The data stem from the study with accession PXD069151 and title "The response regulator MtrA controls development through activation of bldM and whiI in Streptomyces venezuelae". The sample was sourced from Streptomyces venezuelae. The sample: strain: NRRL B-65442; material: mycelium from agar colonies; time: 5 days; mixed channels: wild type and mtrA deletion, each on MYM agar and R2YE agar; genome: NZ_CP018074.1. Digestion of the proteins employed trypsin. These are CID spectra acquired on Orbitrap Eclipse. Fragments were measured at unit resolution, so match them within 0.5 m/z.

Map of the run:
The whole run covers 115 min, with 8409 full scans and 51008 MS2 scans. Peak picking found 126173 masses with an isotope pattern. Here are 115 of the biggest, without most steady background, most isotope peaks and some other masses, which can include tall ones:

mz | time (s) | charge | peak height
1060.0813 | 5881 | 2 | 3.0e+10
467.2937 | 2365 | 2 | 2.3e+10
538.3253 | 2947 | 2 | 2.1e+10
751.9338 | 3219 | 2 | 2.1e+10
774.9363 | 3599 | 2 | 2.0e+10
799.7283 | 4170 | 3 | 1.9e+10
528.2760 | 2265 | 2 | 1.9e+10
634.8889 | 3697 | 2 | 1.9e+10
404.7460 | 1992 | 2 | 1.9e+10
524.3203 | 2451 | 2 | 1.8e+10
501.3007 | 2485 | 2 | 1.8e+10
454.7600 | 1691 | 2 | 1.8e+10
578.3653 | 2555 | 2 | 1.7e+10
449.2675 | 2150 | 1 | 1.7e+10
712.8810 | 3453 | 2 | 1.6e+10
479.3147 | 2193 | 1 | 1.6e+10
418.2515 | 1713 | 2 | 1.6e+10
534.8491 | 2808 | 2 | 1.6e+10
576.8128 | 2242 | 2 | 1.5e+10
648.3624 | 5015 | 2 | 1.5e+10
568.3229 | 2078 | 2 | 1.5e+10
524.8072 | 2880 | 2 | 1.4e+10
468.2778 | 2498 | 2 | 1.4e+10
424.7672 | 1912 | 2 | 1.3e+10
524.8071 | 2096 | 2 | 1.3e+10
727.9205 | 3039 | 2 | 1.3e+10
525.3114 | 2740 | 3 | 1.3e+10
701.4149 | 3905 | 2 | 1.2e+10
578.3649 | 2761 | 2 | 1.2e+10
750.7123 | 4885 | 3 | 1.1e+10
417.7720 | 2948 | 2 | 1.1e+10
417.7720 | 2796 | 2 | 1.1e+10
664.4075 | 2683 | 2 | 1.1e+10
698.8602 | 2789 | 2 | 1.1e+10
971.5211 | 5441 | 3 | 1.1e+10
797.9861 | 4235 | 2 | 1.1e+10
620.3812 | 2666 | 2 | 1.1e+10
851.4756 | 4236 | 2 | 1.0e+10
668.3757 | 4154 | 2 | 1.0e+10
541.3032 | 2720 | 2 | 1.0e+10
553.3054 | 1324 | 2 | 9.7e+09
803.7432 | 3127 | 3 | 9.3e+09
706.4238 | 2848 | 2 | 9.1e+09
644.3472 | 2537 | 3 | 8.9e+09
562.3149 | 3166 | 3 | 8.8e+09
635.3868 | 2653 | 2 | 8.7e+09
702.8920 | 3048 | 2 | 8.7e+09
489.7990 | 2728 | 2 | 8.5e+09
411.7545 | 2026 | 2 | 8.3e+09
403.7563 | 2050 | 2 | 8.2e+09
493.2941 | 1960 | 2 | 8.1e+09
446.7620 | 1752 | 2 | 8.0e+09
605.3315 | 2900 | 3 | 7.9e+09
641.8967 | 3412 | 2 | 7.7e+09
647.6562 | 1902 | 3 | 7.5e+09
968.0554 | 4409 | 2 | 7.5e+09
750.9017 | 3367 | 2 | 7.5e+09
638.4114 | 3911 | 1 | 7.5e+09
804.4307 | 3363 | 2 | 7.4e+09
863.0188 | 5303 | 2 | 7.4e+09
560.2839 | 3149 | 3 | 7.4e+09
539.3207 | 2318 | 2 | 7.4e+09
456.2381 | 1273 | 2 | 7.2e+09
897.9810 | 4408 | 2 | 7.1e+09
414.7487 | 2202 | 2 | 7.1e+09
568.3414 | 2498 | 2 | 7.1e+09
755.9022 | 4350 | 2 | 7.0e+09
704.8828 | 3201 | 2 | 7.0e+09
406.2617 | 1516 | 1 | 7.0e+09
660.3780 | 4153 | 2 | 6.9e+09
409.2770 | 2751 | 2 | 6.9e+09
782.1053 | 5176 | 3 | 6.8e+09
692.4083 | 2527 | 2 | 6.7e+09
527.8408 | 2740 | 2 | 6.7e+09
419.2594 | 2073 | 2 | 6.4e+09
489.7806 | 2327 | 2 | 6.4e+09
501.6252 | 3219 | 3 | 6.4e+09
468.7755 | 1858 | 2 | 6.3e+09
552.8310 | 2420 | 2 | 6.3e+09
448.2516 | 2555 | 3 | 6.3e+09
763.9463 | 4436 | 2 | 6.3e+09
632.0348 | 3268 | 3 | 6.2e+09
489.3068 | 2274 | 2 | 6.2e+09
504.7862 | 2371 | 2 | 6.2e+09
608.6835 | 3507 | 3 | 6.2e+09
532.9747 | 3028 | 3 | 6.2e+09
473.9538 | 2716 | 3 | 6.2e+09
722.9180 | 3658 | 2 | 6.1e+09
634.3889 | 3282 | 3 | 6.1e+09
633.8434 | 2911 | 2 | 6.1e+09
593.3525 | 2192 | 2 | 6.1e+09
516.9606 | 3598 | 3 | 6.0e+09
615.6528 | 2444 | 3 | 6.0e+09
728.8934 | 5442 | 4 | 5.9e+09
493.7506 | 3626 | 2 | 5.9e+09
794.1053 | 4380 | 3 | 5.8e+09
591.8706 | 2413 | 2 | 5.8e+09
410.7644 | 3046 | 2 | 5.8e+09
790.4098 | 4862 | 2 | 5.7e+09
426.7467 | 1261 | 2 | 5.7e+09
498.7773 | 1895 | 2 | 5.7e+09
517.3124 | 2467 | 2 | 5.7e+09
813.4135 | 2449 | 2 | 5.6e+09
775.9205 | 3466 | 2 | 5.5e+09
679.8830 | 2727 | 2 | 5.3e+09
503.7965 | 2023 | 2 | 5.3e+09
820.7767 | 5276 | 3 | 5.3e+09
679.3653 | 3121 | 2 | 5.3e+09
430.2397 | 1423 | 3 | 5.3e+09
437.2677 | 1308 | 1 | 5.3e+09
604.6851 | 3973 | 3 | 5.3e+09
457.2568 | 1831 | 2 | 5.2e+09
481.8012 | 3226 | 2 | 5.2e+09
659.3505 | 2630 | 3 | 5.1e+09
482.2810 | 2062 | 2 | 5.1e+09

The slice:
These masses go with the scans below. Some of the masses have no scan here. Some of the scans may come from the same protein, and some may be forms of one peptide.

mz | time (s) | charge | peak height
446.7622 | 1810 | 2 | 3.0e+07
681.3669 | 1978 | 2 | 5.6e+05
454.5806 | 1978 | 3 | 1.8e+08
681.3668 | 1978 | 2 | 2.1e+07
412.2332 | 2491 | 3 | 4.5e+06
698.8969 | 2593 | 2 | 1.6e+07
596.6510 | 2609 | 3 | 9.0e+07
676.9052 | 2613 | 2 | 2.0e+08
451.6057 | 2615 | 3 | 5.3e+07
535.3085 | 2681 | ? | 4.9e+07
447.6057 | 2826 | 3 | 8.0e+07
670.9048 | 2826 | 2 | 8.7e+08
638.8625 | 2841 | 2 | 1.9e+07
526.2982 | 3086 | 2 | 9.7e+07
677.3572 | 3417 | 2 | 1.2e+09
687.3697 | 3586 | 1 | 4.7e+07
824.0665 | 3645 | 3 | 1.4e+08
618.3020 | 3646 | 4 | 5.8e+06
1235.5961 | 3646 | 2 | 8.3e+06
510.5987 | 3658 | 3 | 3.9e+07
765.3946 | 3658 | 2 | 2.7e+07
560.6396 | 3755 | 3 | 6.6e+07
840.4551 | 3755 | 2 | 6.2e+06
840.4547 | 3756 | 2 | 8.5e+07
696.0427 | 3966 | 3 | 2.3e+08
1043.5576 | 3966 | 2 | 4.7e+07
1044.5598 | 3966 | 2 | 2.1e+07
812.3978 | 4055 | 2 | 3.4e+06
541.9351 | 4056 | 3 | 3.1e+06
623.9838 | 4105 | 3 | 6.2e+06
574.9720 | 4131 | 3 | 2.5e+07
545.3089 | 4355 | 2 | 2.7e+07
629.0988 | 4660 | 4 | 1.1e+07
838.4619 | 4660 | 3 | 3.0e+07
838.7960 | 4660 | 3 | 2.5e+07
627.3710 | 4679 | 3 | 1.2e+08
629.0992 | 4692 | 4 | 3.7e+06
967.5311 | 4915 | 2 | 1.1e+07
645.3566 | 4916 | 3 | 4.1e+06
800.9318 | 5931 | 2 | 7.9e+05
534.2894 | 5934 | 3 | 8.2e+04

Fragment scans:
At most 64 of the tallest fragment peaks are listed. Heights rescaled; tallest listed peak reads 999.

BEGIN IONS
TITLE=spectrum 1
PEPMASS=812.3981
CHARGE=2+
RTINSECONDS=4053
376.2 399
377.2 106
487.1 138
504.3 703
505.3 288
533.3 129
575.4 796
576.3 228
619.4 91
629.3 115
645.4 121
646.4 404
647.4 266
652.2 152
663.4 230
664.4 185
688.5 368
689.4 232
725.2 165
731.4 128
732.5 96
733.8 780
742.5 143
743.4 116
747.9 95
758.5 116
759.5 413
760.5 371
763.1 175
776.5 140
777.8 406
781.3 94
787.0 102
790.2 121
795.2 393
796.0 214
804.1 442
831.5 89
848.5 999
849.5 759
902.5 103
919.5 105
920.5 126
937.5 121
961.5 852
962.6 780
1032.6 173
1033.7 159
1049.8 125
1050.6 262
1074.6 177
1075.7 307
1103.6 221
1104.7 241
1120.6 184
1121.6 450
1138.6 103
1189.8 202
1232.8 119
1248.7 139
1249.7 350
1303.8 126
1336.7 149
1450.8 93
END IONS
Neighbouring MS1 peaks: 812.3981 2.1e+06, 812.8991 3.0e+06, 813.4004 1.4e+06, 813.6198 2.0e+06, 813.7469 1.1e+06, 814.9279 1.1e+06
Hits:
#1 SAYNNLLC[Carbamidomethyl]LAQSNR, firm, 99%
Source protein: Multidrug ABC transporter ATP-binding protein (DEJ50_10560, A0A5P2CZ64)
Peak annotations: y3 (376.2); y3 iso1 (377.2); y4 (504.3); y4 iso1 (505.3); b5-NH3 (533.3); y5 (575.4); y5 iso1 (576.3); b6-H2O (645.4); b6-NH3 (646.4); b6 (663.4); y6 (688.5); y12^2+ (733.8); b7-H2O (758.5); b7-NH3 (759.5); b7 (776.5); y7-NH3 (831.5); y7 (848.5); b8-NH3 (919.5); y8 (961.5); b9-NH3 (1032.6); y9 (1074.6); b10-NH3 (1103.6); b10 (1120.6); b11 (1248.7)

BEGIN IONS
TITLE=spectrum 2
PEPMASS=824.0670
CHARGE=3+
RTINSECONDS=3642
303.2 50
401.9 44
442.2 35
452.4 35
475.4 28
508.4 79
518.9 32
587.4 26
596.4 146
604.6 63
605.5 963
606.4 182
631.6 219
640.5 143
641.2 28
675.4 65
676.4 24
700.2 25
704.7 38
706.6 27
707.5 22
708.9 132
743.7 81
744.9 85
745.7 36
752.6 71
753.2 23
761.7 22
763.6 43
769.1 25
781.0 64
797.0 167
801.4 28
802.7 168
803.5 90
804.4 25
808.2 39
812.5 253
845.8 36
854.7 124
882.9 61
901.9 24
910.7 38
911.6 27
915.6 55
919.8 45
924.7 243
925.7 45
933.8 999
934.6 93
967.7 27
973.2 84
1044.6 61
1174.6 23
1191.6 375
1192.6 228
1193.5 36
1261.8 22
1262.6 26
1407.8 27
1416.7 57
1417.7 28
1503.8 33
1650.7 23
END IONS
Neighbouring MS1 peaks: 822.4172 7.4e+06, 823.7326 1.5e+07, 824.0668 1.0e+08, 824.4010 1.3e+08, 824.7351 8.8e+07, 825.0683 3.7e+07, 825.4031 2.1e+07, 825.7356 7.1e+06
Hits:
#1 [TMTpro]-FDM[Oxidation]SDQM[Oxidation]PQSFGGTPGK[TMTpro], firm, 99%
Source protein: Sugar ABC transporter substrate-binding protein (DEJ46_24670, A0A5P2AUF2)
Peak annotations: y3^2+ (303.2); b1 (452.4); y2 (508.4); y3-H2O (587.4); b7^2+ (596.4); y3 (605.5); y3 iso1 (606.4); y10-H2O^2+ (631.6); y10^2+ (640.5); y4 (706.6); b9^2+ (708.9); b10-H2O^2+ (743.7); b10^2+ (752.6); y5 (763.6); b4 (801.4); y6-H2O (802.7); b12^2+ (854.7); b13^2+ (882.9); b14-H2O^2+ (924.7); b14^2+ (933.8); y7 (967.7); b15-H2O^2+ (973.2); b6 (1044.6); b7-NH3 (1174.6); b7 (1191.6); b7 iso1 (1192.6); b9 (1416.7); b9 iso1 (1417.7); b10 (1503.8); b11 (1650.7)

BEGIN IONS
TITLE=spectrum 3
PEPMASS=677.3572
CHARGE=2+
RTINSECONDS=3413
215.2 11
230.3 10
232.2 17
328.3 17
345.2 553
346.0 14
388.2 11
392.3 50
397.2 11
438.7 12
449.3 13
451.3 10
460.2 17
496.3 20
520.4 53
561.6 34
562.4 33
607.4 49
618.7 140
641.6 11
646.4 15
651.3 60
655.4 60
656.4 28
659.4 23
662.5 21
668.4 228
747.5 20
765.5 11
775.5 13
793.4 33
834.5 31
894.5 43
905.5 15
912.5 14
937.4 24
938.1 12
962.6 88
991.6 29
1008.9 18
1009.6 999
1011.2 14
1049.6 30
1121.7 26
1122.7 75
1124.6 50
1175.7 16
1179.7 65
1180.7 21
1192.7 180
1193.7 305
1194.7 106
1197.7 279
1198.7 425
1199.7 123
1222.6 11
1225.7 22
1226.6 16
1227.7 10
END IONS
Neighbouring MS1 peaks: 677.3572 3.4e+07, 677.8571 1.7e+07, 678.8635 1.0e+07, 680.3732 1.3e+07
Hits:
#1 [TMTpro]-SGASWTDIGR, firm, 99%
Source protein: Clp protease (DEJ51_24805, A0A5P2DPA0)
Peak annotations: y2 (232.2); y3 (345.2); b1 (392.3); b3 (520.4); b4 (607.4); prec-H2O^2+ (668.4); y6 (747.5); b5 (793.4); y7 (834.5); b6 (894.5); y9 (962.6); b7-H2O (991.6); b7 (1009.6); b8 (1122.7); b9 (1179.7); b9 iso1 (1180.7)

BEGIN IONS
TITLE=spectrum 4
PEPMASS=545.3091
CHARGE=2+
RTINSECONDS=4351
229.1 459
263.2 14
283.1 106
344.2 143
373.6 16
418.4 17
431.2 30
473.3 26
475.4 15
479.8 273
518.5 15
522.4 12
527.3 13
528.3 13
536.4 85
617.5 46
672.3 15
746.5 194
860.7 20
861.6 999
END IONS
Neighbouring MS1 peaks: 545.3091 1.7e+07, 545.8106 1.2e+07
Hits:
#1 [TMTpro]-LGAAEDPL, firm, 99%
Source protein: Uncharacterized protein (DEJ46_26175, A0A5P2AV63)
Peak annotations: y2 (229.1); y3 (344.2); b1 (418.4); y4 (473.3); b2 (475.4); prec-H2O^2+ (536.4); b4 (617.5); b5 (746.5); b6 (861.6)

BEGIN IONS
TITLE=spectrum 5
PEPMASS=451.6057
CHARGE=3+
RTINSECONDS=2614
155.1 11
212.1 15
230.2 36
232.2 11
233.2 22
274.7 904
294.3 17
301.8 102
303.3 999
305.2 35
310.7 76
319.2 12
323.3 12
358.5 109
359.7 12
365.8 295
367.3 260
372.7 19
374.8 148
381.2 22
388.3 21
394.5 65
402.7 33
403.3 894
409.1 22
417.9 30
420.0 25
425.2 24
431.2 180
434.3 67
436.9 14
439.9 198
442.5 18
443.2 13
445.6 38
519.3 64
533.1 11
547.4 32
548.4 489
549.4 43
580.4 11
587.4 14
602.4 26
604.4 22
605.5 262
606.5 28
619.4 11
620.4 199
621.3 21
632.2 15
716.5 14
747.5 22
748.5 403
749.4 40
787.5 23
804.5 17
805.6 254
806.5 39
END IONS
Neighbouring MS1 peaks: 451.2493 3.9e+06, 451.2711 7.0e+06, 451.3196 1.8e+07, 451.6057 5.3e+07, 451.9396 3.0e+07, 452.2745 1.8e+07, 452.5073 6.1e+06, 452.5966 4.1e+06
Hits:
#1 [TMTpro]-DVTQGPK[TMTpro], firm, 99%
Source protein: Cold-shock protein (DEJ46_16545, A0A5P2AQK0)
Peak annotations: y2^2+ (274.7); y3^2+ (303.3); b4-H2O^2+ (365.8); y4^2+ (367.3); b4^2+ (374.8); b5^2+ (403.3); y5^2+ (417.9); y1-NH3 (434.3); b2 (519.3); y2 (548.4); y2 iso1 (549.4); b3-H2O (602.4); y3 (605.5); y3 iso1 (606.5); b3 (620.4); b3 iso1 (621.3); b4 (748.5); b4 iso1 (749.4); b5-H2O (787.5); b5 (805.6); b5 iso1 (806.5)

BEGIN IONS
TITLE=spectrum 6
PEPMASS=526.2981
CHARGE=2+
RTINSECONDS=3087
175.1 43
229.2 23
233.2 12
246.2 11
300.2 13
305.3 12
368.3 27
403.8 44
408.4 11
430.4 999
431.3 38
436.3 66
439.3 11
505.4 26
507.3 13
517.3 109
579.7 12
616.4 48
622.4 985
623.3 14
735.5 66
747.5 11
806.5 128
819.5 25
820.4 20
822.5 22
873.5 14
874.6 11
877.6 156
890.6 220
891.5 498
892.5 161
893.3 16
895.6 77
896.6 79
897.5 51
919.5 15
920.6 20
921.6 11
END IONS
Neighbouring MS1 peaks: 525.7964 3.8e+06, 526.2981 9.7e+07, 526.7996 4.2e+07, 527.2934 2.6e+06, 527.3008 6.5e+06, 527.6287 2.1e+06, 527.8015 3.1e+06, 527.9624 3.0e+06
Hits:
#1 [TMTpro]-MADLAAR, tentative, 50%
#2 [TMTpro]-MADIAAR, tentative, 50%
The I/L forms fit the peaks equally well.
Source protein: MarR family transcriptional regulator (DEJ51_03220, A0A5P2DDY8)
Peak annotations (best match): y1 (175.1); y2-NH3 (229.2); y2 (246.2); y4 (430.4); y4 iso1 (431.3); b1 (436.3); prec-H2O^2+ (517.3); y6 (616.4); b3 (622.4); b3 iso1 (623.3); b4 (735.5); b5 (806.5); b6 (877.6)

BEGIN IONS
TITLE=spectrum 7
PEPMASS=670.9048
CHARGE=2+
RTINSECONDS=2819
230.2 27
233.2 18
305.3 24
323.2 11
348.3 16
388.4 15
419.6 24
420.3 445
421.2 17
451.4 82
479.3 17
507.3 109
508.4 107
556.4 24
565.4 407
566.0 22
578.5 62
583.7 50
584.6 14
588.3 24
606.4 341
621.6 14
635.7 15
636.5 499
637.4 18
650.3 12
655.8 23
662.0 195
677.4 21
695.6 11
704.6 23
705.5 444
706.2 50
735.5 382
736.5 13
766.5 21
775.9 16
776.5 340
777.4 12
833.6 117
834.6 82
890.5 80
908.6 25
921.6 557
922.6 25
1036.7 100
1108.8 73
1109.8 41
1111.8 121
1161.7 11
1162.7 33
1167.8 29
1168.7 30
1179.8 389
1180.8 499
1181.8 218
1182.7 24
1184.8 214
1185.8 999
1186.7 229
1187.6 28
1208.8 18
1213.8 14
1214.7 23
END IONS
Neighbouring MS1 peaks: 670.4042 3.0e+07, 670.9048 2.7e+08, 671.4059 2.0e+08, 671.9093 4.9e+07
Hits:
#1 [TMTpro]-DSVVAGGK[TMTpro], firm, 99%
Source protein: Cytokinin riboside 5'-monophosphate phosphoribohydrolase (DEJ46_13420, A0A5P2ANY7)
Peak annotations: b1 (420.3); b1 iso1 (421.2); y1 (451.4); b2 (507.3); y2 (508.4); y3 (565.4); a3 (578.5); b3-H2O (588.3); b3 (606.4); y4 (636.5); y4 iso1 (637.4); prec-H2O^2+ (662.0); a4 (677.4); b4 (705.5); y5 (735.5); y5 iso1 (736.5); b5 (776.5); b5 iso1 (777.4); b6 (833.6); y6 (834.6); b7 (890.5); y7 (921.6); y7 iso1 (922.6)

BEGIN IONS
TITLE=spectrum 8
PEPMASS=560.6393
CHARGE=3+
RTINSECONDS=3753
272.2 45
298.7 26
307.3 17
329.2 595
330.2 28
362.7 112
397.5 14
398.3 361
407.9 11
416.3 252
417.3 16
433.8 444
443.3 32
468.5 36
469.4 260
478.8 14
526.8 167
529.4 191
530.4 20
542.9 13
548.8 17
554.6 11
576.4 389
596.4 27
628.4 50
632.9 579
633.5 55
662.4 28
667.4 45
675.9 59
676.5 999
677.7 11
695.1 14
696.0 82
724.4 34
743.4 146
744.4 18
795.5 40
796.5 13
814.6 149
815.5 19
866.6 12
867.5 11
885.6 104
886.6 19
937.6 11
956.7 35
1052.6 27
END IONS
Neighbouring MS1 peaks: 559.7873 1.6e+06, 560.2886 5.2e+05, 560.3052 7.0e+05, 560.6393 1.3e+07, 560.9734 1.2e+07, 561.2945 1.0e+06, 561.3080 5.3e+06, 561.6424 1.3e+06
Hits:
#1 [TMTpro]-YQQAAADVLSGPR, firm, 99%
Source protein: Uncharacterized protein (DEJ46_26175, A0A5P2AV63)
Peak annotations: y2 (272.2); b2^2+ (298.7); y3 (329.2); b3^2+ (362.7); y4-H2O or b4^2+ (398.3); y4 (416.3); y4 iso1 (417.3); b5^2+ (433.8); y9^2+ (443.3); b1 (468.5); b6^2+ (469.4); b7^2+ (526.8); y5 (529.4); y5 iso1 (530.4); b8^2+ (576.4); b2 (596.4); y6 (628.4); b9^2+ (632.9); b10-H2O^2+ (667.4); b10^2+ (676.5); b11-H2O^2+ (696.0); b3 (724.4); y7 (743.4); y7 iso1 (744.4); b4 (795.5); b4 iso1 (796.5); y8 (814.6); y8 iso1 (815.5); b5 (866.6); y9 (885.6); y9 iso1 (886.6); b6 (937.6); y10 (956.7); b7 (1052.6)

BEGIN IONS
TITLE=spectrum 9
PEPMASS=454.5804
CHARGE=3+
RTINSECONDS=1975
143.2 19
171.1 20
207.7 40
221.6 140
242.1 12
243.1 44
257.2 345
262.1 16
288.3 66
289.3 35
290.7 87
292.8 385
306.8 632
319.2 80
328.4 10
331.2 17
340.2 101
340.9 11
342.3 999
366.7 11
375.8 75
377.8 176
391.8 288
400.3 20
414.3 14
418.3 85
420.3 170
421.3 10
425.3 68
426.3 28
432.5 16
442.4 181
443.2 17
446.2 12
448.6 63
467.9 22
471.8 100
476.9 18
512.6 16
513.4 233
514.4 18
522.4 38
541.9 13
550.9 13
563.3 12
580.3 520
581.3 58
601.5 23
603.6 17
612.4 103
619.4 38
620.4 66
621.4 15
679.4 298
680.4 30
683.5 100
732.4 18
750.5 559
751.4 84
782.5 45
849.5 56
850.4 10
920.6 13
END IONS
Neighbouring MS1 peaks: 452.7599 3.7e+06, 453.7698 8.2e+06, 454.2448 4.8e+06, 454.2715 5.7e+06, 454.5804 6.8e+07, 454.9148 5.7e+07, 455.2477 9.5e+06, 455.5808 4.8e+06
Hits:
#1 [TMTpro]-HAVAVC[Carbamidomethyl]TGSR, firm, 99%
Source protein: Pyridine nucleotide-disulfide oxidoreductase (DEJ46_04085, A0A5P2AKQ6)
Peak annotations: b1^2+ (221.6); b2^2+ (257.2); y5^2+ (290.7); b3^2+ (306.8); y3 (319.2); y6^2+ (340.2); b4^2+ (342.3); y7^2+ (375.8); b5^2+ (391.8); y4 (420.3); y4 iso1 (421.3); y8^2+ (425.3); b1 (442.4); b1 iso1 (443.2); b6^2+ (471.8); b2 (513.4); b2 iso1 (514.4); b7^2+ (522.4); y5 (580.3); y5 iso1 (581.3); b3 (612.4); y6 (679.4); y6 iso1 (680.4); b4 (683.5); y7 (750.5); y7 iso1 (751.4); b5 (782.5); y8 (849.5); y8 iso1 (850.4)

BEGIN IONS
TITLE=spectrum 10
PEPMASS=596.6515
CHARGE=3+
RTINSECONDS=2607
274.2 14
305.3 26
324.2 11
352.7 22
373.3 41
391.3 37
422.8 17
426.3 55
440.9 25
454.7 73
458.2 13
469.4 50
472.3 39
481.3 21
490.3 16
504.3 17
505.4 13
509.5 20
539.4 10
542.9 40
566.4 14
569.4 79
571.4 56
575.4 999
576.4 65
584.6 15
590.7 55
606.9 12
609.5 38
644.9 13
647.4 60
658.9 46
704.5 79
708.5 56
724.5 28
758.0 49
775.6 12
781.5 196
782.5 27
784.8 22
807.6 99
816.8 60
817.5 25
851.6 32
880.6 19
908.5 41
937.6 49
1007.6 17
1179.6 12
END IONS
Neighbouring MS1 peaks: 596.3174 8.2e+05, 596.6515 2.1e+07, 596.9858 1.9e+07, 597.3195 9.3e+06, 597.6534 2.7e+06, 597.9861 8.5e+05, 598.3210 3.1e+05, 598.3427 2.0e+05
Hits:
#1 [TMTpro]-DAAASMGVGDHVVVR, firm, 99%
Source protein: Glutamate-1-semialdehyde 2,1-aminomutase (DEJ49_03810, A0A5P2CS60)
Peak annotations: y2 (274.2); y5^2+ (305.3); y3 (373.3); y7^2+ (391.3); y8^2+ (440.9); b7^2+ (454.7); y9^2+ (469.4); y4 (472.3); y11-H2O^2+ (569.4); y5 (609.5); b11^2+ (658.9); b12^2+ (708.5); y6 (724.5); b13^2+ (758.0); y7 (781.5); y7 iso1 (782.5); b14^2+ (807.6); b6 (851.6); y8 (880.6); b7 (908.5); y9 (937.6); b8 (1007.6); b10 (1179.6)

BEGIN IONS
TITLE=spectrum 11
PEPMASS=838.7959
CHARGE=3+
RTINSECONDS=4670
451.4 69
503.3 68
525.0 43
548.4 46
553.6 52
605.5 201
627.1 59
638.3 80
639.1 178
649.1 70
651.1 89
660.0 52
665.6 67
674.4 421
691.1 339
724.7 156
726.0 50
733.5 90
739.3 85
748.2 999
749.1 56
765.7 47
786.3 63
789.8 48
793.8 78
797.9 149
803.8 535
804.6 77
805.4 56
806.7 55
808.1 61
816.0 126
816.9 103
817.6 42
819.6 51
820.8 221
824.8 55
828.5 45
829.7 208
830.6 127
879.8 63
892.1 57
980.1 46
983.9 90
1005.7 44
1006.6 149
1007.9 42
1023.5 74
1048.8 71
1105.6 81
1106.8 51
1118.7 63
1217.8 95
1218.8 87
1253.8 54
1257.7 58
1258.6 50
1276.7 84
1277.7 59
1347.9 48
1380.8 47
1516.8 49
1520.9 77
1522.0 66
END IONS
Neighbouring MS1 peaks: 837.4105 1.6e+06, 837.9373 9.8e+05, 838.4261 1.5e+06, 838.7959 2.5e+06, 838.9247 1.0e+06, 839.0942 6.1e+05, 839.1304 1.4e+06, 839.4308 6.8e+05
Hits:
#1 [TMTpro]-SLEENQLVTFDVTQGPK[TMTpro] at M+1, fair, 80%
Source protein: Cold-shock protein (DEJ46_16545, A0A5P2AQK0), if the peptide is right
Peak annotations: y1 (451.4); y7^2+ (525.0); y2 (548.4); y3 (605.5); y9^2+ (649.1); b9-H2O^2+ (651.1); b9^2+ (660.0); b10-H2O^2+ (724.7); y4 or b10^2+ (733.5); y5-NH3 (817.6); b15^2+ (983.9); b6 (1005.7); y7 (1048.8); b7 (1118.7); b8 (1217.8); b8 iso1 (1218.8)

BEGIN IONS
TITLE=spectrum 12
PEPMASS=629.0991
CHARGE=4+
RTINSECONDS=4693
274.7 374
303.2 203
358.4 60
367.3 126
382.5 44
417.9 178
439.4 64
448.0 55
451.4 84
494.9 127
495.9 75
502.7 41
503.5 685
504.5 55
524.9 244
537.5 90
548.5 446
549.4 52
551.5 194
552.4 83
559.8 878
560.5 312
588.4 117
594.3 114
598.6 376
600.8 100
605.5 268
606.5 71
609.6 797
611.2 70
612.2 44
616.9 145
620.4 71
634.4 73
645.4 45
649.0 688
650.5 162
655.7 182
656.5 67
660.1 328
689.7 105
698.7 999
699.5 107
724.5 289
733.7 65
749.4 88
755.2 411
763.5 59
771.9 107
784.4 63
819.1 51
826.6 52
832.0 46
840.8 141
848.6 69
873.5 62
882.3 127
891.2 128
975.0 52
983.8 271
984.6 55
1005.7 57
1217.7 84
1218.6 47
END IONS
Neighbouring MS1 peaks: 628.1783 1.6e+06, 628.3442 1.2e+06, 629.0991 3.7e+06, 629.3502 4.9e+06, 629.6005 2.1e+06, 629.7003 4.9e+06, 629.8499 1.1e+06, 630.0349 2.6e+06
Relative to scan 5, the neutral mass is about 1160.57 Da heavier. Recurring here: scan 5's y2, y2^2+, y3, y3^2+, y4^2+ and y5^2+. Shifted by that mass, divided by the ion's charge: scan 5's b5^2+ to 983.8 (b15^2+ here).
Hits:
#1 [TMTpro]-SLEENQLVTFDVTQGPK[TMTpro], firm, 99%
Source protein: Cold-shock protein (DEJ46_16545, A0A5P2AQK0)
Peak annotations: y2^2+ (274.7); y3^2+ (303.2); y4^2+ (367.3); y5^2+ (417.9); y1 (451.4); b6^2+ (503.5); y7^2+ (524.9); y2 (548.5); y2 iso1 (549.4); b7^2+ (559.8); y3-NH3 (588.4); y8^2+ (598.6); y3 (605.5); b8^2+ (609.6); b3 (634.4); y9^2+ (649.0); b9^2+ (660.1); y10^2+ (698.7); b10-H2O^2+ (724.5); y11^2+ (755.2); b4 (763.5); y12^2+ (819.1); b12^2+ (840.8); b13-H2O^2+ (882.3); b13^2+ (891.2); b15^2+ (983.8); b6 (1005.7); b8 (1217.7); b8 iso1 (1218.6)

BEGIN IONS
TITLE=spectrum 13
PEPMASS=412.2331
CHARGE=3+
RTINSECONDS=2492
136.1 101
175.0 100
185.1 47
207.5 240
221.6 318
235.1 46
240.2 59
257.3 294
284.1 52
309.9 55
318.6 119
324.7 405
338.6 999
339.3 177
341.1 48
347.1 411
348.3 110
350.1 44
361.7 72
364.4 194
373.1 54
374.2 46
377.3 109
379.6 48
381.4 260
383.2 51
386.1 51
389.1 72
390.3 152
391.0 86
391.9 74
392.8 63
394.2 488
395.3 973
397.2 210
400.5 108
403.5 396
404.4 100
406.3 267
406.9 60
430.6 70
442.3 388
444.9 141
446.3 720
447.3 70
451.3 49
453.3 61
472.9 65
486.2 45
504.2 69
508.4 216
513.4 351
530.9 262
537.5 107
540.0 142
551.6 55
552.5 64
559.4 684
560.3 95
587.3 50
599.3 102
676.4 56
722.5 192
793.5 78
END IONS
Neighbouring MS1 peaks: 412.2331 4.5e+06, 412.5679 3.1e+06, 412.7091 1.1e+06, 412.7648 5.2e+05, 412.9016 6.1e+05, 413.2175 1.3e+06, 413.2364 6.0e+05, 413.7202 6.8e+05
Hits:
#1 [TMTpro]-HAYLVGDR, firm, 99%
Source protein: Sugar ABC transporter ATP-binding protein (DEJ46_07900, A0A5P2AQA4)
Peak annotations: immonium Y (136.1); y1 (175.0); b1^2+ (221.6); b2^2+ (257.3); b3^2+ (338.6); y3 (347.1); y6^2+ (361.7); b4^2+ (395.3); y7^2+ (397.2); prec-H2O^3+ (406.3); b1 (442.3); b5^2+ (444.9); y4 (446.3); y4 iso1 (447.3); b2 (513.4); b7^2+ (530.9); y5 (559.4); y5 iso1 (560.3); b3 (676.4); y6 (722.5); y7 (793.5)

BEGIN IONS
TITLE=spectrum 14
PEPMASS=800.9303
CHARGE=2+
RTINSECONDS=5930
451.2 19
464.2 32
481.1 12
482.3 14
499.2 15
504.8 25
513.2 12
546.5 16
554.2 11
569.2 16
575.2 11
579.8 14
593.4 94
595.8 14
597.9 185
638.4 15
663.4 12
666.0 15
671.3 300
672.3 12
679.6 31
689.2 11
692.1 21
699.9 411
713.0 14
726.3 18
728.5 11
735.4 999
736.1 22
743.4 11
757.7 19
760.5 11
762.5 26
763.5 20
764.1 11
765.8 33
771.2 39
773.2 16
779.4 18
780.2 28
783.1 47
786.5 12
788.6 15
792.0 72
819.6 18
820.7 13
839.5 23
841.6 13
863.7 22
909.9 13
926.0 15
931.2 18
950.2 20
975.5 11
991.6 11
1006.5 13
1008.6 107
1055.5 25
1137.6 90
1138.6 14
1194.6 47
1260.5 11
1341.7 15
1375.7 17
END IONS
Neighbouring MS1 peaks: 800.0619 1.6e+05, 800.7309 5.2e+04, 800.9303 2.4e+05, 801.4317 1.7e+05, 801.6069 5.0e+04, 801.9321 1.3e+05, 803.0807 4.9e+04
Hits:
#1 [TMTpro]-IQSEFVEGFGAL, good, 90%
Source protein: Cytokinin riboside 5'-monophosphate phosphoribohydrolase (DEJ46_13420, A0A5P2ANY7)
Peak annotations: y5 (464.2); y6 (593.4); b4 (762.5); prec-H2O^2+ (792.0); y8 (839.5); b6 (1008.6); y10 (1055.5); b7 (1137.6); b7 iso1 (1138.6); b8 (1194.6)

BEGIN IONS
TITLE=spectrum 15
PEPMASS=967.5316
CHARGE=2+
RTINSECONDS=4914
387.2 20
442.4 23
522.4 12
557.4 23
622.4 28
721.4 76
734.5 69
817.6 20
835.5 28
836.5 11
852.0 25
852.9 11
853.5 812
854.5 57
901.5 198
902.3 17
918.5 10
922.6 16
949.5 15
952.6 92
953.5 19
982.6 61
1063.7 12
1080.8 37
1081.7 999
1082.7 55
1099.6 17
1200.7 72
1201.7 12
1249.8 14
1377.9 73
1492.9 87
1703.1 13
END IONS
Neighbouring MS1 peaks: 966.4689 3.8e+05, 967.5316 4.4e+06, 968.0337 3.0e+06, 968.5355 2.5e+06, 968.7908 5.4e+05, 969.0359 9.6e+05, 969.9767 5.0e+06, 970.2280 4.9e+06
Hits:
#1 [TMTpro]-TGATVTFVPAQDPIVN, firm, 99%
Source protein: Sugar ABC transporter substrate-binding protein (DEJ46_24670, A0A5P2AUF2)
Peak annotations: y4 (442.4); y5 (557.4); b5 (734.5); b6-H2O (817.6); y8 (853.5); y8 iso1 (854.5); y9 (952.6); y9 iso1 (953.5); b7 (982.6); b8-H2O (1063.7); b8 (1081.7); y11 (1200.7); y11 iso1 (1201.7); b10 (1249.8); b11 (1377.9); b12 (1492.9)

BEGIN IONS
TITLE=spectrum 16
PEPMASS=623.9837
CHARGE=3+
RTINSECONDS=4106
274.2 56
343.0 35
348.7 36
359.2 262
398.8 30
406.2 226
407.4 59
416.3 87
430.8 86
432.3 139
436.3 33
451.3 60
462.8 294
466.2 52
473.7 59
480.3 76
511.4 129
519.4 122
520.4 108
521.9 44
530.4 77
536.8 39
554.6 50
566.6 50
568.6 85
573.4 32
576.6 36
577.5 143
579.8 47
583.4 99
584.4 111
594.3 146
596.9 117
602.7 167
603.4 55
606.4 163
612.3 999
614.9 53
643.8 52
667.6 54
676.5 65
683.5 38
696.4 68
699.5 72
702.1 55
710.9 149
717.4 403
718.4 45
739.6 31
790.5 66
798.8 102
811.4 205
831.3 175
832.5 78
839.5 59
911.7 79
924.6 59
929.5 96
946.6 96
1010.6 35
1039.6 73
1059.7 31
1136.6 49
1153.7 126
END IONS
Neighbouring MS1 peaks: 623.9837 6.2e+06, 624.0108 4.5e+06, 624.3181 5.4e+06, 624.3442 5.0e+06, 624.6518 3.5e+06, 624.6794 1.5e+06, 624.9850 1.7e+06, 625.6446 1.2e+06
Hits:
#1 [TMTpro]-MM[Oxidation]LDLDNPTSGTVR, good, 85%
#2 [TMTpro]-M[Oxidation]MLDLDNPTSGTVR, speculative, 15%
Positional isomers that this scan does not fully resolve.
Source protein: Multidrug ABC transporter ATP-binding protein (DEJ50_10560, A0A5P2CZ64)
Peak annotations (best match): y2 (274.2); y7^2+ (359.2); y8^2+ (416.3); y4 (432.3); b1 (436.3); b5^2+ (462.8); y9^2+ (473.7); y5 (519.4); y10^2+ (530.4); b7-H2O^2+ (568.6); b7^2+ (577.5); b2 (583.4); y6-NH3 (603.4); b9^2+ (676.5); b3 (696.4); b10-H2O^2+ (710.9); y7 (717.4); y7 iso1 (718.4); b12^2+ (798.8); b4 (811.4); b13-H2O^2+ (839.5); b5 (924.6); y9-NH3 (929.5); y9 (946.6); b6 (1039.6); y10 (1059.7); b7-NH3 (1136.6); b7 (1153.7)

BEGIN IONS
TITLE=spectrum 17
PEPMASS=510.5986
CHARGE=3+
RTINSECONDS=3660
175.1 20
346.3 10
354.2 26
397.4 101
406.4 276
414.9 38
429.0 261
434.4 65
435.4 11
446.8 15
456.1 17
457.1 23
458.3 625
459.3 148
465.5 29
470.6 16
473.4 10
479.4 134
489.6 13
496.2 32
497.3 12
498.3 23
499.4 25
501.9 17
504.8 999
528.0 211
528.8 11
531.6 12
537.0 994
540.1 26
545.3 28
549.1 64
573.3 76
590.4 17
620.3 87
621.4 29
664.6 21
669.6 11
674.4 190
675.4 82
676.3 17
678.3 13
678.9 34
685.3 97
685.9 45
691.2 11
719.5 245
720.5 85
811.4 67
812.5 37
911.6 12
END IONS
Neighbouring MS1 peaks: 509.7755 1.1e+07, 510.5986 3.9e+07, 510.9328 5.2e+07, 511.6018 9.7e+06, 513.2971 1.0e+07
Hits:
#1 [TMTpro]-EWVHTDPWR, firm, 99%
Source protein: Cytokinin riboside 5'-monophosphate phosphoribohydrolase (DEJ46_13420, A0A5P2ANY7)
Peak annotations: y1 (175.1); y6-H2O^2+ (397.4); y6^2+ (406.4); b4^2+ (429.0); b1 (434.4); b1 iso1 (435.4); y3 (458.3); y3 iso1 (459.3); b5^2+ (479.4); prec-H2O^3+ (504.8); b6-H2O^2+ (528.0); b6^2+ (537.0); y4 (573.3); b2 (620.3); b2 iso1 (621.4); y5 (674.4); y5 iso1 (675.4); b3 (719.5); b3 iso1 (720.5); y6 (811.4); y6 iso1 (812.5)

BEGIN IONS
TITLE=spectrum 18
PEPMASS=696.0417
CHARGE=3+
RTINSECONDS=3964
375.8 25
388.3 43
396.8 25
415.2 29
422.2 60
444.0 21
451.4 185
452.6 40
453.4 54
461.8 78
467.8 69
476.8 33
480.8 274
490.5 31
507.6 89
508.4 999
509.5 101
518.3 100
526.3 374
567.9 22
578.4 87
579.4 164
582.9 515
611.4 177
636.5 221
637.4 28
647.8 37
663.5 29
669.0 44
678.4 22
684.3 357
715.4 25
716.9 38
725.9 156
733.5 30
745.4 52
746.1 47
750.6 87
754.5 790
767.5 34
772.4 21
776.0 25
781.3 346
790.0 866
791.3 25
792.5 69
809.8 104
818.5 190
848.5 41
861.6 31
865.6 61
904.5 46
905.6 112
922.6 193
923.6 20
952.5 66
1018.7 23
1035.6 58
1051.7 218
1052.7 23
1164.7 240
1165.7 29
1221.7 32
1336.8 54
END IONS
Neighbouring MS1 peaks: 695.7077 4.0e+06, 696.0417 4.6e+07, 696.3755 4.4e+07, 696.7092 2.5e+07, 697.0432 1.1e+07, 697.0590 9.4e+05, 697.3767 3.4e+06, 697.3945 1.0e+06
Hits:
#1 [TMTpro]-SGEITC[Carbamidomethyl]VLGDNGAGK[TMTpro], firm, 99%
Source protein: Sugar ABC transporter ATP-binding protein (DEJ46_07900, A0A5P2AQA4)
Peak annotations: y5^2+ (375.8); y1 (451.4); y7^2+ (461.8); y2-H2O (490.5); y2 (508.4); y2 iso1 (509.5); y8^2+ (518.3); b7^2+ (526.3); y9^2+ (567.9); b3 (578.4); y3 (579.4); b8^2+ (582.9); b9^2+ (611.4); y4 (636.5); y4 iso1 (637.4); a4 (663.5); b10^2+ (669.0); b11-H2O^2+ (716.9); b11^2+ (725.9); y5-NH3 (733.5); y5 (750.6); b12^2+ (754.5); b13-H2O^2+ (781.3); b13^2+ (790.0); b5 (792.5); b14^2+ (818.5); y6 (865.6); y7-H2O (904.5); y7-NH3 (905.6); y7 (922.6); y7 iso1 (923.6); b6 (952.5); y8 (1035.6); b7 (1051.7); b7 iso1 (1052.7); b8 (1164.7); b8 iso1 (1165.7); b9 (1221.7); b10 (1336.8)

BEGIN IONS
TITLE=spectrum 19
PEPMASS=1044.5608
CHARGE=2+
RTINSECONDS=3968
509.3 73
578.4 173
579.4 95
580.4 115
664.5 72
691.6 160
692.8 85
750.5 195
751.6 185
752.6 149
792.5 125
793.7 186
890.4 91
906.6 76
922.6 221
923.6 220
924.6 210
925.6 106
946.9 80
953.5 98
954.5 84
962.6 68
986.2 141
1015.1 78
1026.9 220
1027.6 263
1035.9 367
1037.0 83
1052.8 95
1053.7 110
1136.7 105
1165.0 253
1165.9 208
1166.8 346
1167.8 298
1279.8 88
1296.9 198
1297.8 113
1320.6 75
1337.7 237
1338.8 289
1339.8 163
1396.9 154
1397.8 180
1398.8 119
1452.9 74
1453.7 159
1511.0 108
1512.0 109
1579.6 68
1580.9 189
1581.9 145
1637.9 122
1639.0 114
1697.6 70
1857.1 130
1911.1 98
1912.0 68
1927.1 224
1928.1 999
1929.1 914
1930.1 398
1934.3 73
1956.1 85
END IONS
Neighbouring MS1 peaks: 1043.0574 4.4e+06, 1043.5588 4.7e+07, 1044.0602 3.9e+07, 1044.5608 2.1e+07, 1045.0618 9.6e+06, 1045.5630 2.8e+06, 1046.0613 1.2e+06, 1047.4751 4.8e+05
Hits:
#1 [TMTpro]-SGEITC[Carbamidomethyl]VLGDNGAGK[TMTpro] at M+2, fair, 80%
Source protein: Sugar ABC transporter ATP-binding protein (DEJ46_07900, A0A5P2AQA4), if the peptide is right
Peak annotations: y8-H2O^2+ (509.3); b3 (578.4); b4 (691.6); b4 iso1 (692.8); y5 (750.5); b5 (792.5); y7 (922.6); y8 (1035.9); y8 iso1 (1037.0); a8 (1136.7); b8 (1165.0); b8 iso1 (1165.9); y13 (1637.9); y13 iso1 (1639.0)

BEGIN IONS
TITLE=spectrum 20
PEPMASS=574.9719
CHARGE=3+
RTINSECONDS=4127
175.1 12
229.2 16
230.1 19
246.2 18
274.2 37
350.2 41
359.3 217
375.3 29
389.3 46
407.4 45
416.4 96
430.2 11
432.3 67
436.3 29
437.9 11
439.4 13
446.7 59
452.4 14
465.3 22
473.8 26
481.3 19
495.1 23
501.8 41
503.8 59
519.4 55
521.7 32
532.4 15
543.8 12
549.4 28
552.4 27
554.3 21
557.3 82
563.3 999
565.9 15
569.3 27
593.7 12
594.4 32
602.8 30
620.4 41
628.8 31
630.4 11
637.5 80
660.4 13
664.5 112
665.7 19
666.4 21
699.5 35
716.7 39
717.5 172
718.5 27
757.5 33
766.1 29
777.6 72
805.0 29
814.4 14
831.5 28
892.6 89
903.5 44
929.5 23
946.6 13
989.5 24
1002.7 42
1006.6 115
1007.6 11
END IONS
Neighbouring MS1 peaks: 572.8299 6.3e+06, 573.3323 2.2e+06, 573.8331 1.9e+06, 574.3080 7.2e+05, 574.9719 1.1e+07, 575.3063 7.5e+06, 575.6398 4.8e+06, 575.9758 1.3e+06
Relative to scan 16, this peptide measures about 147.04 Da lighter. The peaks in common include scan 16's y2, y4, y5, y7, y7^2+, y8^2+, y9 and y9^2+. Moved by the same mass: that scan's b3 to 549.4 (b2 here), b4 to 664.5 (b3 here), b5 to 777.6 (b4 here), b6 to 892.6 (b5 here), b7 to 1006.6 (b6 here).
Hits:
#1 [TMTpro]-MLDLDNPTSGTVR, firm, 99%
Source protein: Multidrug ABC transporter ATP-binding protein (DEJ50_10560, A0A5P2CZ64)
Peak annotations: y2 (274.2); y7^2+ (359.3); y3 (375.3); y8^2+ (416.4); y4 (432.3); b1 (436.3); y9^2+ (473.8); y5 (519.4); b2 (549.4); b7^2+ (552.4); y6 (620.4); b3 (664.5); b3 iso1 (665.7); y7-H2O (699.5); y7 (717.5); y7 iso1 (718.5); b4 (777.6); y8 (831.5); b5 (892.6); y9-NH3 (929.5); y9 (946.6); b6 (1006.6); b6 iso1 (1007.6)

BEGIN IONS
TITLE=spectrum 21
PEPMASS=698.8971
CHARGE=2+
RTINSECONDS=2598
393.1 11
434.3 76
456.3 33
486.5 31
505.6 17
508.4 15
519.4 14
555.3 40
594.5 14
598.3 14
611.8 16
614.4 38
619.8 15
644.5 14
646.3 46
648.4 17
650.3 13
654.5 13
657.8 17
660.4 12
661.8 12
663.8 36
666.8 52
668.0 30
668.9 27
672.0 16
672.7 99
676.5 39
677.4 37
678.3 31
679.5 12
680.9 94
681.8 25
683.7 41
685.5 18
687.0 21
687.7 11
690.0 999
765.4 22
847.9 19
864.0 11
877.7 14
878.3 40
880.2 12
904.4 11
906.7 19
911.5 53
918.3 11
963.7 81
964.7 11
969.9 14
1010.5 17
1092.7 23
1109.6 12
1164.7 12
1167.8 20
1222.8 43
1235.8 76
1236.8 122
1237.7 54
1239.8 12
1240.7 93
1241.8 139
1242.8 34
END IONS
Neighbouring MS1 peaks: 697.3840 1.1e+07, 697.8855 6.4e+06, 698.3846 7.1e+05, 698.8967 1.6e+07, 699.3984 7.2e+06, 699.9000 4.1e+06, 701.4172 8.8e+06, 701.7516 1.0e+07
Hits:
#1 [TMTpro]-EGPHGEVVLR, fair, 75%
Source protein: Spermidine synthase (DEJ47_26090, A0A5P2BH66), if the peptide is right
Peak annotations: b1 (434.3); y4 (486.5); prec-H2O^2+ (690.0); b6 (911.5); y9 (963.7); y9 iso1 (964.7); b8-NH3 (1092.7); b9 (1222.8)

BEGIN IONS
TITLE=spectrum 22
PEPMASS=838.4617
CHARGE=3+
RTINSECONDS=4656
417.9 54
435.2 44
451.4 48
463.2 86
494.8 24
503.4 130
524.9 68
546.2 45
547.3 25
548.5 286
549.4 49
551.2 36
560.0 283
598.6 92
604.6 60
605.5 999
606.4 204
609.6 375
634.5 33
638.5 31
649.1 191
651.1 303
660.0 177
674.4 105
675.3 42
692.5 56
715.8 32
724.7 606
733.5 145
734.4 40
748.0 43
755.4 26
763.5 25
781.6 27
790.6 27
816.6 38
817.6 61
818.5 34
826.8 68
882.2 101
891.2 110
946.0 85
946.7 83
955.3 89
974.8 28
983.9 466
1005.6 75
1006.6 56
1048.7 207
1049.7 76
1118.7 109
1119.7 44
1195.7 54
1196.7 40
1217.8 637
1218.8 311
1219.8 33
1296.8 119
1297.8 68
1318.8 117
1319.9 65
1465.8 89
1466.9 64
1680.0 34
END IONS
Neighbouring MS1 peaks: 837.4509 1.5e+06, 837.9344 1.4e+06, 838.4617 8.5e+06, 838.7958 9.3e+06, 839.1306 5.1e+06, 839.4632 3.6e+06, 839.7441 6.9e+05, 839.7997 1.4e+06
The same neutral mass as scan 12, in a different charge state. Shared peaks include that scan's b15^2+, y1, y2, y3, y5^2+, y7^2+, y8^2+ and y9^2+.
Hits:
#1 [TMTpro]-SLEENQLVTFDVTQGPK[TMTpro], firm, 99%
Source protein: Cold-shock protein (DEJ46_16545, A0A5P2AQK0)
Peak annotations: y5^2+ (417.9); y1 (451.4); b6^2+ (503.4); y7^2+ (524.9); y2 (548.5); y2 iso1 (549.4); b7^2+ (560.0); y8^2+ (598.6); y3 (605.5); b8^2+ (609.6); b3 (634.5); y9^2+ (649.1); b9-H2O^2+ (651.1); b9^2+ (660.0); b10-H2O^2+ (724.7); y4 (733.5); y4 iso1 (734.4); b4 (763.5); y5-H2O (816.6); y5-NH3 (817.6); y5-NH3 iso1 (818.5); b13-H2O^2+ (882.2); b13^2+ (891.2); b14-H2O^2+ (946.0); b14^2+ (955.3); b15^2+ (983.9); b6 (1005.6); b6 iso1 (1006.6); y7 (1048.7); y7 iso1 (1049.7); b7 (1118.7); b7 iso1 (1119.7); y8 (1195.7); y8 iso1 (1196.7); b8 (1217.8); b8 iso1 (1218.8); y9 (1296.8); y9 iso1 (1297.8); b9 (1318.8); b9 iso1 (1319.9); b10 (1465.8); b10 iso1 (1466.9); b12 (1680.0)

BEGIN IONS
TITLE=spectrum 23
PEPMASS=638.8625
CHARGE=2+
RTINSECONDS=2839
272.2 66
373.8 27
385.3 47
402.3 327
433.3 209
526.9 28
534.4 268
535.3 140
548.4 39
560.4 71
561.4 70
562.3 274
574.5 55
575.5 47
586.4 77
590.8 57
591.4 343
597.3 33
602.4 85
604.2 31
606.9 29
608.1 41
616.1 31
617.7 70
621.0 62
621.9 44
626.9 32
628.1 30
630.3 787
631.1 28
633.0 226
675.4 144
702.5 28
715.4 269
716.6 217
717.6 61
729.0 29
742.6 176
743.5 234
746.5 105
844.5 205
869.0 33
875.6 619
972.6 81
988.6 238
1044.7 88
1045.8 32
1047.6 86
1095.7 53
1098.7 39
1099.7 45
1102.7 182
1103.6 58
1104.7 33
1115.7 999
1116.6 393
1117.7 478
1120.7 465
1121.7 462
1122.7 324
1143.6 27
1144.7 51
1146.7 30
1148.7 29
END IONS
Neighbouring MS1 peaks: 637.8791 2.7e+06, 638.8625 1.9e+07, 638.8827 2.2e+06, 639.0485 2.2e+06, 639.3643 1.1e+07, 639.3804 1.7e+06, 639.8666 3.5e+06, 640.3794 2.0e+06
Hits:
#1 [TMTpro]-QEIAEINR, good, 95%
Source protein: Keratin, type II cytoskeletal 6A (KRT6A, P02538, Homo sapiens) (or a close relative), a common contaminant
Peak annotations: y2-NH3 (272.2); y3-NH3 (385.3); y3 (402.3); b1 (433.3); a2 (534.4); b2 (562.3); y5 (602.4); prec-H2O^2+ (630.3); b3 (675.4); y6 (715.4); b4 (746.5); y7 (844.5); b5 (875.6); b6 (988.6); b7 (1102.7); b7 iso1 (1103.6)

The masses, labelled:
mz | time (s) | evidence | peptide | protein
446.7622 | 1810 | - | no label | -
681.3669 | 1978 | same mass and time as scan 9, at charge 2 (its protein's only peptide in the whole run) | [TMTpro]-HAVAVC[Carbamidomethyl]TGSR | Pyridine nucleotide-disulfide oxidoreductase (A0A5P2AKQ6) (rests on one peptide)
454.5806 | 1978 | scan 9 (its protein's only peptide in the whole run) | [TMTpro]-HAVAVC[Carbamidomethyl]TGSR | Pyridine nucleotide-disulfide oxidoreductase (A0A5P2AKQ6) (rests on one peptide)
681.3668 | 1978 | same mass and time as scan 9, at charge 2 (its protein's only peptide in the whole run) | [TMTpro]-HAVAVC[Carbamidomethyl]TGSR | Pyridine nucleotide-disulfide oxidoreductase (A0A5P2AKQ6) (rests on one peptide)
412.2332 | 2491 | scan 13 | [TMTpro]-HAYLVGDR | Sugar ABC transporter ATP-binding protein (A0A5P2AQA4)
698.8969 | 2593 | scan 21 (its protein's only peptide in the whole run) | [TMTpro]-EGPHGEVVLR (uncertain) | Spermidine synthase (A0A5P2BH66), if the peptide is right (rests on one peptide)
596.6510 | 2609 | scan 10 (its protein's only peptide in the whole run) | [TMTpro]-DAAASMGVGDHVVVR | Glutamate-1-semialdehyde 2,1-aminomutase (A0A5P2CS60) (rests on one peptide)
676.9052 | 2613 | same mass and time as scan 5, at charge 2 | [TMTpro]-DVTQGPK[TMTpro] | Cold-shock protein (A0A5P2AQK0)
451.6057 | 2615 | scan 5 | [TMTpro]-DVTQGPK[TMTpro] | Cold-shock protein (A0A5P2AQK0)
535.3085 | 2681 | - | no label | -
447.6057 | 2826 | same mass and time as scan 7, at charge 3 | [TMTpro]-DSVVAGGK[TMTpro] | Cytokinin riboside 5'-monophosphate phosphoribohydrolase (A0A5P2ANY7)
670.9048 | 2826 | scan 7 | [TMTpro]-DSVVAGGK[TMTpro] | Cytokinin riboside 5'-monophosphate phosphoribohydrolase (A0A5P2ANY7)
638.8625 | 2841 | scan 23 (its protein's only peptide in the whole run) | [TMTpro]-QEIAEINR | KRT6A of Homo sapiens (or a close relative), a contaminant (rests on one peptide)
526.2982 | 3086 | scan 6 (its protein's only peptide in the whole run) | [TMTpro]-MADLAAR (I or L uncertain) | MarR family transcriptional regulator (A0A5P2DDY8) (rests on one peptide)
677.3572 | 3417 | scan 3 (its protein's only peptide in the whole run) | [TMTpro]-SGASWTDIGR | Clp protease (A0A5P2DPA0) (rests on one peptide)
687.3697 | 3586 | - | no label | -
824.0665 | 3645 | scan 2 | [TMTpro]-FDM[Oxidation]SDQM[Oxidation]PQSFGGTPGK[TMTpro] | Sugar ABC transporter substrate-binding protein (A0A5P2AUF2)
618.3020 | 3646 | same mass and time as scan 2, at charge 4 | [TMTpro]-FDM[Oxidation]SDQM[Oxidation]PQSFGGTPGK[TMTpro] | Sugar ABC transporter substrate-binding protein (A0A5P2AUF2)
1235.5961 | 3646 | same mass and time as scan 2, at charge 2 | [TMTpro]-FDM[Oxidation]SDQM[Oxidation]PQSFGGTPGK[TMTpro] | Sugar ABC transporter substrate-binding protein (A0A5P2AUF2)
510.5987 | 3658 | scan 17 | [TMTpro]-EWVHTDPWR | Cytokinin riboside 5'-monophosphate phosphoribohydrolase (A0A5P2ANY7)
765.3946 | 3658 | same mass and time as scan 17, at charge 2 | [TMTpro]-EWVHTDPWR | Cytokinin riboside 5'-monophosphate phosphoribohydrolase (A0A5P2ANY7)
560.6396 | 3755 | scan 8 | [TMTpro]-YQQAAADVLSGPR | Uncharacterized protein (A0A5P2AV63)
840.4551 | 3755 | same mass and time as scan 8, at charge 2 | [TMTpro]-YQQAAADVLSGPR | Uncharacterized protein (A0A5P2AV63)
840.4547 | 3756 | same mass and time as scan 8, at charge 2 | [TMTpro]-YQQAAADVLSGPR | Uncharacterized protein (A0A5P2AV63)
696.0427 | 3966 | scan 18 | [TMTpro]-SGEITC[Carbamidomethyl]VLGDNGAGK[TMTpro] | Sugar ABC transporter ATP-binding protein (A0A5P2AQA4)
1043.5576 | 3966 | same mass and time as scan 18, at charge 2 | [TMTpro]-SGEITC[Carbamidomethyl]VLGDNGAGK[TMTpro] | Sugar ABC transporter ATP-binding protein (A0A5P2AQA4)
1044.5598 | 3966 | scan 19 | [TMTpro]-SGEITC[Carbamidomethyl]VLGDNGAGK[TMTpro] at M+2 (uncertain) | Sugar ABC transporter ATP-binding protein (A0A5P2AQA4), if the peptide is right
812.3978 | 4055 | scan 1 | SAYNNLLC[Carbamidomethyl]LAQSNR | Multidrug ABC transporter ATP-binding protein (A0A5P2CZ64)
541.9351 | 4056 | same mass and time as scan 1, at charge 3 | SAYNNLLC[Carbamidomethyl]LAQSNR | Multidrug ABC transporter ATP-binding protein (A0A5P2CZ64)
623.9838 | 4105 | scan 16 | [TMTpro]-MM[Oxidation]LDLDNPTSGTVR (site uncertain) | Multidrug ABC transporter ATP-binding protein (A0A5P2CZ64)
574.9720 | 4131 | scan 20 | [TMTpro]-MLDLDNPTSGTVR | Multidrug ABC transporter ATP-binding protein (A0A5P2CZ64)
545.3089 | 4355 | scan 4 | [TMTpro]-LGAAEDPL | Uncharacterized protein (A0A5P2AV63)
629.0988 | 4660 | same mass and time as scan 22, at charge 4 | [TMTpro]-SLEENQLVTFDVTQGPK[TMTpro] | Cold-shock protein (A0A5P2AQK0)
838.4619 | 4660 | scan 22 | [TMTpro]-SLEENQLVTFDVTQGPK[TMTpro] | Cold-shock protein (A0A5P2AQK0)
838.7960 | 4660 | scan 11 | [TMTpro]-SLEENQLVTFDVTQGPK[TMTpro] at M+1 (uncertain) | Cold-shock protein (A0A5P2AQK0), if the peptide is right
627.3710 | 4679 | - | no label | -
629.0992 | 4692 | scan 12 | [TMTpro]-SLEENQLVTFDVTQGPK[TMTpro] | Cold-shock protein (A0A5P2AQK0)
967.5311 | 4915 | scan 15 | [TMTpro]-TGATVTFVPAQDPIVN | Sugar ABC transporter substrate-binding protein (A0A5P2AUF2)
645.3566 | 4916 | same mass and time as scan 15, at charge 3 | [TMTpro]-TGATVTFVPAQDPIVN | Sugar ABC transporter substrate-binding protein (A0A5P2AUF2)
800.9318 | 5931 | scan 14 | [TMTpro]-IQSEFVEGFGAL | Cytokinin riboside 5'-monophosphate phosphoribohydrolase (A0A5P2ANY7)
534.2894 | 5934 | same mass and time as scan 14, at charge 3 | [TMTpro]-IQSEFVEGFGAL | Cytokinin riboside 5'-monophosphate phosphoribohydrolase (A0A5P2ANY7)

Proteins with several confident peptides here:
- Scans 1, 16 and 20: 3 peptides of Multidrug ABC transporter ATP-binding protein (DEJ50_10560, A0A5P2CZ64). These scans cover residues 46-59 and 89-102 of its 340 residues.
- Scans 2 and 15: 2 peptides of Sugar ABC transporter substrate-binding protein (DEJ46_24670, A0A5P2AUF2). These scans cover residues 83-98 and 405-421 of its 458 residues.
- Scans 4 and 8: 2 peptides of Uncharacterized protein (DEJ46_26175, A0A5P2AV63). These scans cover residues 360-367 and 396-408 of its 415 residues.
- Scans 5, 12 and 22: 2 peptides of Cold-shock protein (DEJ46_16545, A0A5P2AQK0). These scans cover residues 41-57 of its 67 residues. Scan 11 may belong here too.
- Scans 7, 14 and 17: 3 peptides of Cytokinin riboside 5'-monophosphate phosphoribohydrolase (DEJ46_13420, A0A5P2ANY7). These scans cover residues 42-50, 54-65 and 214-221 of its 249 residues.
- Scans 13 and 18: 2 peptides of Sugar ABC transporter ATP-binding protein (DEJ46_07900, A0A5P2AQA4). These scans cover residues 37-51 and 215-222 of its 268 residues. Scan 19 may belong here too.